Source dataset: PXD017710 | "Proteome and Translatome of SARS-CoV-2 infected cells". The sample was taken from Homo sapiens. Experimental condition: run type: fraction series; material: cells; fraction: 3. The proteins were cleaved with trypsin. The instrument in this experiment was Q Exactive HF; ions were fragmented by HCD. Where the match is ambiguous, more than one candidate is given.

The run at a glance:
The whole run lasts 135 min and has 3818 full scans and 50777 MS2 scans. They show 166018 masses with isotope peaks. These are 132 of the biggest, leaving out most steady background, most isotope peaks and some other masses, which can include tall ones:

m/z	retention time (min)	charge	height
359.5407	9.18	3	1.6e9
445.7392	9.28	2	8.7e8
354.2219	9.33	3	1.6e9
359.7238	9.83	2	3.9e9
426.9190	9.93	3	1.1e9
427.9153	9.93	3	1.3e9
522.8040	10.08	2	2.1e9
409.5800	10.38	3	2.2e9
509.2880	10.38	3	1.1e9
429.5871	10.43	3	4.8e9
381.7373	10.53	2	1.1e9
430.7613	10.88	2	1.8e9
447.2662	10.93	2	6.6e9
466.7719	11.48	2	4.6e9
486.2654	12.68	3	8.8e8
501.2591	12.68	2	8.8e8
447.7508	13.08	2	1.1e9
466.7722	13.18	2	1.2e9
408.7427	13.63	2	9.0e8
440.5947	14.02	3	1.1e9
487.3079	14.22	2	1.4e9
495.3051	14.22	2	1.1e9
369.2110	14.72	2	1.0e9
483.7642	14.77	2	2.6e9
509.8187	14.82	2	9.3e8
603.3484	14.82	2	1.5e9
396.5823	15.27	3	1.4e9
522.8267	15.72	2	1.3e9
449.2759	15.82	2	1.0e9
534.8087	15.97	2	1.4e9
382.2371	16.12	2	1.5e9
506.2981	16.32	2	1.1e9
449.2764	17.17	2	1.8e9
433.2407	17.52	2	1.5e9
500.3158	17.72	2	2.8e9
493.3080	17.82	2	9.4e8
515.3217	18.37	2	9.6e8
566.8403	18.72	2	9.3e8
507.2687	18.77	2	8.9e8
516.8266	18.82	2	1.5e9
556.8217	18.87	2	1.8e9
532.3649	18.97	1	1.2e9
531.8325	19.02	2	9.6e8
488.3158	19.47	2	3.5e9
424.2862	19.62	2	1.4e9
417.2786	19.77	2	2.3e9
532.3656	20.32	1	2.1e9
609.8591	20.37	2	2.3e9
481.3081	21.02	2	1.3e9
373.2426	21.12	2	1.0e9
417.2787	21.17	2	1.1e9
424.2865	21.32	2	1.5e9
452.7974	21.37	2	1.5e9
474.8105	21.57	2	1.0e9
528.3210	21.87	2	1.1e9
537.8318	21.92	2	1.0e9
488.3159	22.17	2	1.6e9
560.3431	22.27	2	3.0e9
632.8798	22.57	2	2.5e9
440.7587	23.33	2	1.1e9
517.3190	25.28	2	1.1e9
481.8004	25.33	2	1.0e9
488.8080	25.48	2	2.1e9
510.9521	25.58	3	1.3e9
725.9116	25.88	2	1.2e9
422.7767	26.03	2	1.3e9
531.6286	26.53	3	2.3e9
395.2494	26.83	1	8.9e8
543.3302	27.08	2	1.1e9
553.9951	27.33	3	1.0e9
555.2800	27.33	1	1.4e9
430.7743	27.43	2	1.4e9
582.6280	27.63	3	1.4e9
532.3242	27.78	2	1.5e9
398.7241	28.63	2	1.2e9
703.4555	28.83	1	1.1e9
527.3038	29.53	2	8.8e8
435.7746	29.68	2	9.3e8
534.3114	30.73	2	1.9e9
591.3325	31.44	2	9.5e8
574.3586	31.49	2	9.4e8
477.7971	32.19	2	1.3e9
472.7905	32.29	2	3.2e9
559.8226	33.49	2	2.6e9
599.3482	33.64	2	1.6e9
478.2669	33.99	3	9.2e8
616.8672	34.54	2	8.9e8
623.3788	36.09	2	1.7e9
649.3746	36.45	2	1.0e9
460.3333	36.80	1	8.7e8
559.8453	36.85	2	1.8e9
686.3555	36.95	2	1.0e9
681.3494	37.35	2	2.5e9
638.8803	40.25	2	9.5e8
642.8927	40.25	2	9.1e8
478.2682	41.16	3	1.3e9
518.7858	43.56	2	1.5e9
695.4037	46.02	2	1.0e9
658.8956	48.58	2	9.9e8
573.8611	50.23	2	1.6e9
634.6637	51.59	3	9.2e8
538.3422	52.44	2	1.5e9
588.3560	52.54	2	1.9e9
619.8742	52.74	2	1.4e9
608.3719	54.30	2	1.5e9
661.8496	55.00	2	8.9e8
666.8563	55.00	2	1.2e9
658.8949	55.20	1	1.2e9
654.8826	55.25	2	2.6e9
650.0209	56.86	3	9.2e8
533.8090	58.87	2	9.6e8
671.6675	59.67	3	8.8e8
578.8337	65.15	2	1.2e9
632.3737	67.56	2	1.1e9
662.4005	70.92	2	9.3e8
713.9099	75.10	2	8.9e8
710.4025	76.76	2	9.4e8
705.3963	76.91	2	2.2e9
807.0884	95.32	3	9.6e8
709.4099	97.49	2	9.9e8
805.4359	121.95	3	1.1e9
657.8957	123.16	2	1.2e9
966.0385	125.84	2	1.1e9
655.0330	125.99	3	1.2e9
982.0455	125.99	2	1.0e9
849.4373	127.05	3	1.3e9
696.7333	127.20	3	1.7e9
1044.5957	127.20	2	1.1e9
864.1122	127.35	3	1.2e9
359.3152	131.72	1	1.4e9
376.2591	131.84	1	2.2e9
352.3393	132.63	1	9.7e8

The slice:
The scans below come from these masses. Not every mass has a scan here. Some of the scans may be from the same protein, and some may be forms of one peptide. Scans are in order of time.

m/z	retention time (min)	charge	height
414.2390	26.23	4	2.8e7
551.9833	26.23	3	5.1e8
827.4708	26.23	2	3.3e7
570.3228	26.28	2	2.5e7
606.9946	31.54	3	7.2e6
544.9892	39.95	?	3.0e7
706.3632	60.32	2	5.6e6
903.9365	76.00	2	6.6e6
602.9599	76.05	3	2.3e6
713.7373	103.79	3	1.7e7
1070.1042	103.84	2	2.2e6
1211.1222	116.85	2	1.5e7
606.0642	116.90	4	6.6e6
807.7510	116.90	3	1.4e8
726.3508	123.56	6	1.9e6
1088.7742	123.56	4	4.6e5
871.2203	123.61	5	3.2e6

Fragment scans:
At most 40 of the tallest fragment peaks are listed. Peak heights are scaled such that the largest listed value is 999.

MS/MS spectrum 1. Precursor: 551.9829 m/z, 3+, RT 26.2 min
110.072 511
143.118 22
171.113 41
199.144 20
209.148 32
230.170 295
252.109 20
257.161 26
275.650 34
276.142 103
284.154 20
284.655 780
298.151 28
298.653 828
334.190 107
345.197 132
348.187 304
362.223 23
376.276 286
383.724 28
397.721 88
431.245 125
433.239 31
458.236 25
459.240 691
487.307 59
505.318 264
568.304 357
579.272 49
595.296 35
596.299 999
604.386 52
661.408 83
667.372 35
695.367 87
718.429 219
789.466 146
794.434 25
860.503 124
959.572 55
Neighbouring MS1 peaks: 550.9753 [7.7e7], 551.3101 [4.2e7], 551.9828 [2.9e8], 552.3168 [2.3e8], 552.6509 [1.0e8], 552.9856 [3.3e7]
Leading candidate: [TMT6plex]-DNHVVAAGGVEK[TMT6plex]
ID confidence: secure
From: Nicotinate-nucleotide pyrophosphorylase [carboxylating] (QPRT, Q15274)
Ions assigned:
Imm-H: 110.072
VA-28 internal: 143.118
VA internal: 171.113
VV internal: 199.144
cleaved tag: 230.170
NH internal: 252.109
b3^2+: 298.653
b1: 345.197
b4^2+: 348.187
y1: 376.276
b5^2+: 397.721
a2: 431.245
b6^2+: 433.239
b2: 459.240
y2-18: 487.307
y2: 505.318
a3: 568.304
b3-17: 579.272
b3: 596.299
y3: 604.386
y4: 661.408
a4: 667.372
b4: 695.367
y5: 718.429
y6: 789.466
b5: 794.434
y7: 860.503
y8: 959.572

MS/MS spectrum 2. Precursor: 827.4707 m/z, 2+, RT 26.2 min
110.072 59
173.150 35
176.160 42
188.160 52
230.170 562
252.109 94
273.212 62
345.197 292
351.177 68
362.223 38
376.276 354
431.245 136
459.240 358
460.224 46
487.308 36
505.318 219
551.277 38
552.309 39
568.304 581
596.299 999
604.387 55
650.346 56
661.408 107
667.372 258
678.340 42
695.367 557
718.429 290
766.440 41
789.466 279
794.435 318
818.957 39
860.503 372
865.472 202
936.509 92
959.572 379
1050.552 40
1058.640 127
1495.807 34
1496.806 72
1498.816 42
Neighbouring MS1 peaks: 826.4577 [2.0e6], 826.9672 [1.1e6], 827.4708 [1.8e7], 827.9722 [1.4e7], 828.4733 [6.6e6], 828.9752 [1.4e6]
Same neutral mass as scan 1, at another charge and at about the same time. Shared peaks include that scan's y1, y2, y3, y4, y5, y6, y7 and y8.
Leading candidate: [TMT6plex]-DNHVVAAGGVEK[TMT6plex]
ID confidence: secure
From: Nicotinate-nucleotide pyrophosphorylase [carboxylating] (QPRT, Q15274)
Ions assigned:
Imm-H: 110.072
cleaved tag: 230.170
NH internal: 252.109
b1: 345.197
NHV internal: 351.177
y1: 376.276
a2: 431.245
b2: 459.240
y2-18: 487.308
y2: 505.318
a3: 568.304
b3: 596.299
y3: 604.387
y4: 661.408
a4: 667.372
b4-17: 678.340
b4: 695.367
y5: 718.429
a5: 766.440
y6: 789.466
b5: 794.435
p-17^2+: 818.957
y7: 860.503
b6: 865.472
b7: 936.509
y8: 959.572
b9: 1050.552
y9: 1058.640

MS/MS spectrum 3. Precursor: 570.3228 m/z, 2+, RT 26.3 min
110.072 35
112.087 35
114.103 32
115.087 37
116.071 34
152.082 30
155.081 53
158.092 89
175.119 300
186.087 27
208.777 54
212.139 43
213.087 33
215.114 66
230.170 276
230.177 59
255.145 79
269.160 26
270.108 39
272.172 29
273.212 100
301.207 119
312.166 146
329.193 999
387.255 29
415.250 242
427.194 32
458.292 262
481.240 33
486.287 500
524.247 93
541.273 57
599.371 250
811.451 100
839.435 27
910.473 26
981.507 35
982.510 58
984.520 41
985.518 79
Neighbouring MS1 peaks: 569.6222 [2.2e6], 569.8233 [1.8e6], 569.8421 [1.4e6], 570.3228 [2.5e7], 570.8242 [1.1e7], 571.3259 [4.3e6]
Leading candidate: [TMT6plex]-ANAIPDGPR
ID confidence: secure
From: Tyrosine--tRNA ligase, mitochondrial (YARS2, Q9Y2Z4)
Ions assigned:
Imm-R-17: 112.087
GP internal: 155.081
y1-17: 158.092
y1: 175.119
NA internal: 186.087
PD internal: 213.087
cleaved tag: 230.170
y2-17: 255.145
PDG internal: 270.108
y2: 272.172
a1: 273.212
b1: 301.207
y3-17: 312.166
y3: 329.193
a2: 387.255
b2: 415.250
y4-17: 427.194
a3: 458.292
b3: 486.287
y5-17: 524.247
y5: 541.273
b4: 599.371
b6: 811.451
y8: 839.435

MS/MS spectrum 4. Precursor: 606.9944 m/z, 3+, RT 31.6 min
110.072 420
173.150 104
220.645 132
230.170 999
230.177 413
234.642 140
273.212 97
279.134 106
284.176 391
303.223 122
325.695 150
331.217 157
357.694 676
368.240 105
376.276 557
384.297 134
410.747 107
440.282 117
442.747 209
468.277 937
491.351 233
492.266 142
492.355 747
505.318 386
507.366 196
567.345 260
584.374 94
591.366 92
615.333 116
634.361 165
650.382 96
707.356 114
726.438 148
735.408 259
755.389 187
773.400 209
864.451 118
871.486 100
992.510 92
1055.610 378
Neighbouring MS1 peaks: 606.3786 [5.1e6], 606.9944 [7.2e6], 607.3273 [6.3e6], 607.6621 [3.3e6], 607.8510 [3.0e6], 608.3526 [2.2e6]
Leading candidate: [TMT6plex]-THVM[Oxidation]LGAETEEK[TMT6plex]
ID confidence: secure
From: WASH complex subunit 1 (WASHC1, A8K0Z3) (or a close relative)
Ions assigned:
Imm-H: 110.072
cleaved tag: 230.170
b2^2+: 234.642
b3^2+: 284.176
a1: 303.223
b1: 331.217
b4^2+: 357.694
y1: 376.276
a2: 440.282
b6^2+: 442.747
b2: 468.277
y2: 505.318
b3: 567.345
y3: 634.361
b4-64: 650.382
y4: 735.408
y5: 864.451
y7: 992.510

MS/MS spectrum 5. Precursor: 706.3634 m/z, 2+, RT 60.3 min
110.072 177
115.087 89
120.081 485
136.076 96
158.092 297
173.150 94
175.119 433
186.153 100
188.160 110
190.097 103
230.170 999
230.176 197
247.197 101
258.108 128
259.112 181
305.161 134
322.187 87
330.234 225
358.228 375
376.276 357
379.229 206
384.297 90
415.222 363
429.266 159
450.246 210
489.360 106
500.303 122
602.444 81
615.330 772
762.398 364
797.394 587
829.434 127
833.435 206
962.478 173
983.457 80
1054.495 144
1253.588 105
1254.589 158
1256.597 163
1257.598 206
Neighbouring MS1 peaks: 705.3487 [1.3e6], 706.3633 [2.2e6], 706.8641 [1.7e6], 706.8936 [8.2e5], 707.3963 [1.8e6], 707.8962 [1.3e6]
Leading candidate: [TMT6plex]-QAADFAEQFR
ID confidence: secure
From: CDKN2AIP N-terminal-like protein (CDKN2AIPNL, Q96HQ2)
Ions assigned:
Imm-F: 120.081
y1-17: 158.092
y1: 175.119
cleaved tag: 230.170
EQ internal: 258.108
y2-17: 305.161
y2: 322.187
a1: 330.234
b1: 358.228
b2: 429.266
y3: 450.246
b3: 500.303
b4: 615.330
b5: 762.398
y6: 797.394
b6: 833.435
b7: 962.478
y8: 983.457
y9: 1054.495

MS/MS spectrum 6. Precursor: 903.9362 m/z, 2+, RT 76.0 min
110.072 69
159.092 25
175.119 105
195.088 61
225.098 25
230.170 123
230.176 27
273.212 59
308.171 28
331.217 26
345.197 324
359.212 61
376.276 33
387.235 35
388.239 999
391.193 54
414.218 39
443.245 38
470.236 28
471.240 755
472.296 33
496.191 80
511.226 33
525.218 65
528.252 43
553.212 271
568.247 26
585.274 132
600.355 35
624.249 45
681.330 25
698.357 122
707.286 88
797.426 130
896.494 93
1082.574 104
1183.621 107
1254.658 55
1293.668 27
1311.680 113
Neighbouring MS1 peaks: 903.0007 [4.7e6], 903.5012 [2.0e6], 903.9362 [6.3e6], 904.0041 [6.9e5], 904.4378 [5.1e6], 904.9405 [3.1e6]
Leading candidate: [TMT6plex]-DC[Trioxidation]GATWVVLGHSER
ID confidence: probable
From: Triosephosphate isomerase (TPI1, P60174)
Ions assigned:
Imm-H: 110.072
Imm-W: 159.092
y1: 175.119
GH internal: 195.088
HS internal: 225.098
cleaved tag: 230.170
LGH internal: 308.171
b1: 345.197
y3: 391.193
b2: 496.191
y4-17: 511.226
a3: 525.218
y4: 528.252
b3: 553.212
y5-17: 568.247
y5: 585.274
b4: 624.249
y6-17: 681.330
y6: 698.357
b5-18: 707.286
y7: 797.426
y8: 896.494
y9: 1082.574
y10: 1183.621
y11: 1254.658
y12-18: 1293.668
y12: 1311.680

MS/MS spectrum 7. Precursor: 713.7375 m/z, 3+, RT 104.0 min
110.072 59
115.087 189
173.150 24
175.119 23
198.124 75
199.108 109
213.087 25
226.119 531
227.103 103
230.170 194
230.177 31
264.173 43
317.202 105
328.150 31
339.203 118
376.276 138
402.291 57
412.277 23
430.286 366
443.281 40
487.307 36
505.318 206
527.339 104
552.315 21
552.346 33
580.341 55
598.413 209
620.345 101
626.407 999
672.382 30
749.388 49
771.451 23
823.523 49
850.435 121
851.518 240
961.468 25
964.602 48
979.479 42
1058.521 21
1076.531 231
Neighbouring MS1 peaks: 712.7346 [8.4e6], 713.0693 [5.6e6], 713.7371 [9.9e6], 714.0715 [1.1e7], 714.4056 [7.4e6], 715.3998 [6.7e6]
Leading candidate: [TMT6plex]-SLPVPQLVPETEDEK[TMT6plex]
ID confidence: secure
From: Cytosolic acyl coenzyme A thioester hydrolase (ACOT7, O00154)
Ions assigned:
PQ-28 internal: 198.124
PE-28 internal: 199.108
PQ internal: 226.119
PE internal: 227.103
cleaved tag: 230.170
b1: 317.202
PET internal: 328.150
PQL internal: 339.203
y1: 376.276
a2: 402.291
b2-18: 412.277
b2: 430.286
y2-18: 487.307
y2: 505.318
b3: 527.339
a4: 598.413
y3: 620.345
b4: 626.407
y4: 749.388
a6: 823.523
y5: 850.435
b6: 851.518
y6-18: 961.468
b7: 964.602
y6: 979.479
y7-18: 1058.521
y7: 1076.531

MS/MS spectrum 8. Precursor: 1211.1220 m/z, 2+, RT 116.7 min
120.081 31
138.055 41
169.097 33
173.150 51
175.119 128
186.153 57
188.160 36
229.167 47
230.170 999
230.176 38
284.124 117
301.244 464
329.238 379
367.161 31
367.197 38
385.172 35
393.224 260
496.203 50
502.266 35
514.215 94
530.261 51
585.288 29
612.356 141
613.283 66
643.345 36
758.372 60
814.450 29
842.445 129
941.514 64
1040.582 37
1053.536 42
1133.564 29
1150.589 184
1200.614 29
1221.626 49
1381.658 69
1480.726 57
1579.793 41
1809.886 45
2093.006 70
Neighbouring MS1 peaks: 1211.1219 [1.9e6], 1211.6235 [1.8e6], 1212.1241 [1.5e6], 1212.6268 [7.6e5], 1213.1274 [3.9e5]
Leading candidate: [TMT6plex]-VPADTEVVC[Carbamidomethyl]APPTAYIDFAR
ID confidence: secure
From: Triosephosphate isomerase (TPI1, P60174)
Ions assigned:
Imm-F: 120.081
PA internal: 169.097
y1: 175.119
cleaved tag: 230.170
PAD internal: 284.124
a1: 301.244
b1: 329.238
APPT internal: 367.197
PADT internal: 385.172
y3: 393.224
PADTE internal: 514.215
PPTAY internal: 530.261
b4: 612.356
PADTEV internal: 613.283
PPTAYI internal: 643.345
a6: 814.450
b6: 842.445
b7: 941.514
b8: 1040.582
y9: 1053.536
y10-17: 1133.564
y10: 1150.589
b9: 1200.614
y11: 1221.626
y12: 1381.658
y13: 1480.726
y14: 1579.793
y16: 1809.886
y19: 2093.006

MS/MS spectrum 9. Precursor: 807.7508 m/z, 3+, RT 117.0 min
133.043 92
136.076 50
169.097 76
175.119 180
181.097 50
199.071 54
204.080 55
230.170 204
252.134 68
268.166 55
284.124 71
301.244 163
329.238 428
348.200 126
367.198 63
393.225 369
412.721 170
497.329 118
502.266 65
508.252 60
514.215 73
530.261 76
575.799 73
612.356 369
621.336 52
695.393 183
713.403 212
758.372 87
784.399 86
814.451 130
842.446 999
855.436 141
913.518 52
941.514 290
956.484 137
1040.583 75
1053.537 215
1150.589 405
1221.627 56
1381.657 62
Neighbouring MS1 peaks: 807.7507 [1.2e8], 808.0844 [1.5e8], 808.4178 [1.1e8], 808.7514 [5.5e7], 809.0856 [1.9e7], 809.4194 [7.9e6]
The same neutral mass as scan 8, in a different charge state and at about the same time. Recurring here: scan 8's b7, b8, y1, y3, y9, y10, y11 and y12.
Leading candidate: [TMT6plex]-VPADTEVVC[Carbamidomethyl]APPTAYIDFAR
ID confidence: secure
From: Triosephosphate isomerase (TPI1, P60174)
Ions assigned:
Imm-C(cam): 133.043
Imm-Y: 136.076
PA internal: 169.097
y1: 175.119
cleaved tag: 230.170
PAD internal: 284.124
a1: 301.244
b1: 329.238
APPT internal: 367.198
y3: 393.225
b3: 497.329
y4: 508.252
PADTE internal: 514.215
PPTAY internal: 530.261
y10^2+: 575.799
b4: 612.356
y5: 621.336
b5-18: 695.393
b5: 713.403
y6: 784.399
a6: 814.451
b6: 842.446
y7: 855.436
a7: 913.518
b7: 941.514
y8: 956.484
b8: 1040.583
y9: 1053.537
y10: 1150.589
y11: 1221.627
y12: 1381.657

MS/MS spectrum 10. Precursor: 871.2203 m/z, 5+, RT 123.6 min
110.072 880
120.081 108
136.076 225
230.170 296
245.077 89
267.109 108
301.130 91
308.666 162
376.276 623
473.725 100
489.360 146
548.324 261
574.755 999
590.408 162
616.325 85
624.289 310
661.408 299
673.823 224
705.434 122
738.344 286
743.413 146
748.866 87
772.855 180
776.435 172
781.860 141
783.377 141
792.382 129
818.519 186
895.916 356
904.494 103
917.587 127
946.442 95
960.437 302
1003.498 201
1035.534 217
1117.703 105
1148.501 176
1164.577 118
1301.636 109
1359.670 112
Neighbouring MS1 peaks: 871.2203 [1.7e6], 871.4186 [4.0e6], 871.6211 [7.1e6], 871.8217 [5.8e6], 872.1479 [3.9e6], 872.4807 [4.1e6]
Leading candidate: [TMT6plex]-RDDSNESDVVESLDEIYHTGTFAQIHEMQDLGDK[TMT6plex]
ID confidence: secure
From: Lon protease homolog, mitochondrial (LONP1, P36776)
Ions assigned:
Imm-H: 110.072
Imm-F: 120.081
Imm-Y: 136.076
cleaved tag: 230.170
DE internal: 245.077
HE internal: 267.109
YH internal: 301.130
b3^2+: 308.666
y1: 376.276
b6^2+: 473.725
y3: 548.324
b8^2+: 574.755
b3: 616.325
b9^2+: 624.289
y4: 661.408
b10^2+: 673.823
b11^2+: 738.344
b12-18^2+: 772.855
y5: 776.435
b12^2+: 781.860
b14^2+: 895.916
y6: 904.494
b6: 946.442
b15^2+: 960.437
y7: 1035.534
b8: 1148.501
y8: 1164.577
y9: 1301.636
Looks chimeric with: [TMT6plex]-AAELEMELNEHSLVIDTLK[TMT6plex], 3+, precursor 871.81. Ions: y2 489.360, y3 590.408, y4 705.434, b5 743.413, y5 818.519, y6 917.587, b7 1003.498, y8 1117.703, b10 1359.670

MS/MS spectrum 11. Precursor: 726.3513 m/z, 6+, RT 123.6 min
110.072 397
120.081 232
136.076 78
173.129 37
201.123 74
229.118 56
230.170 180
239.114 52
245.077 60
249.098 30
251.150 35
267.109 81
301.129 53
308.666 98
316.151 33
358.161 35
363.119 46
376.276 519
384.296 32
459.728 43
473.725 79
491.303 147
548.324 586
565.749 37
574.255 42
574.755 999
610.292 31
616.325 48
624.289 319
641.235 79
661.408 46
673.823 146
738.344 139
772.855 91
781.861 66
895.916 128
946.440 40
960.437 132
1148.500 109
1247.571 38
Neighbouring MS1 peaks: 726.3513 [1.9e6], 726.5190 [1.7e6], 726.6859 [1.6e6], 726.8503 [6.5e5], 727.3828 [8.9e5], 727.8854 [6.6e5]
Leading candidate: [TMT6plex]-RDDSNESDVVESLDEIYHTGTFAQIHEMQDLGDK[TMT6plex] as its M+1 isotope
ID confidence: probable
From: Lon protease homolog, mitochondrial (LONP1, P36776)
Ions assigned:
Imm-H: 110.072
Imm-F: 120.081
Imm-Y: 136.076
SL-28 internal: 173.129
SL internal: 201.123
VE internal: 229.118
cleaved tag: 230.170
HT internal: 239.114
DE internal: 245.077
HE-18 internal: 249.098
b2^2+: 251.150
HE internal: 267.109
YH internal: 301.129
b3^2+: 308.666
VES internal: 316.151
LDE internal: 358.161
y1: 376.276
b6^2+: 473.725
y2: 491.303
y3: 548.324
b8-18^2+: 565.749
b8^2+: 574.755
b3: 616.325
b9^2+: 624.289
y4: 661.408
b10^2+: 673.823
b11^2+: 738.344
b12-18^2+: 772.855
b12^2+: 781.861
b14^2+: 895.916
b6: 946.440
b15^2+: 960.437
b8: 1148.500
b9: 1247.571

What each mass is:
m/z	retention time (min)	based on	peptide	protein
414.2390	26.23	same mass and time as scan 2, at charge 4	[TMT6plex]-DNHVVAAGGVEK[TMT6plex]	QPRT
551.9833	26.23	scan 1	[TMT6plex]-DNHVVAAGGVEK[TMT6plex]	QPRT
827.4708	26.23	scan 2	[TMT6plex]-DNHVVAAGGVEK[TMT6plex]	QPRT
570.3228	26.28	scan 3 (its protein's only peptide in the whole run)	[TMT6plex]-ANAIPDGPR	YARS2 (rests on one peptide)
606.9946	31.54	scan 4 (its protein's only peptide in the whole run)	[TMT6plex]-THVM[Oxidation]LGAETEEK[TMT6plex]	WASHC1 (or a close relative) (rests on one peptide)
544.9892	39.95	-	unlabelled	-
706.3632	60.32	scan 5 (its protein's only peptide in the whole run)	[TMT6plex]-QAADFAEQFR	CDKN2AIPNL (rests on one peptide)
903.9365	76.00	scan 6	[TMT6plex]-DC[Trioxidation]GATWVVLGHSER	TPI1
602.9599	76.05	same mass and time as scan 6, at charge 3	[TMT6plex]-DC[Trioxidation]GATWVVLGHSER	TPI1
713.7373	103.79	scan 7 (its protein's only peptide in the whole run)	[TMT6plex]-SLPVPQLVPETEDEK[TMT6plex]	ACOT7 (rests on one peptide)
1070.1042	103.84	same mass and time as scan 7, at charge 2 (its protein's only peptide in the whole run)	[TMT6plex]-SLPVPQLVPETEDEK[TMT6plex]	ACOT7 (rests on one peptide)
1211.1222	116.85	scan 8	[TMT6plex]-VPADTEVVC[Carbamidomethyl]APPTAYIDFAR	TPI1
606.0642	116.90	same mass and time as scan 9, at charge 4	[TMT6plex]-VPADTEVVC[Carbamidomethyl]APPTAYIDFAR	TPI1
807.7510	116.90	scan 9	[TMT6plex]-VPADTEVVC[Carbamidomethyl]APPTAYIDFAR	TPI1
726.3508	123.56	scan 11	[TMT6plex]-RDDSNESDVVESLDEIYHTGTFAQIHEMQDLGDK[TMT6plex] as its M+1 isotope	LONP1
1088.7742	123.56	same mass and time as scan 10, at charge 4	[TMT6plex]-RDDSNESDVVESLDEIYHTGTFAQIHEMQDLGDK[TMT6plex]	LONP1
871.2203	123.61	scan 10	[TMT6plex]-RDDSNESDVVESLDEIYHTGTFAQIHEMQDLGDK[TMT6plex]	LONP1

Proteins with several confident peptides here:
- Scans 6, 8 and 9: 2 peptides of Triosephosphate isomerase (TPI1, P60174). These scans cover residues 34-53 and 86-99 of its 249 residues.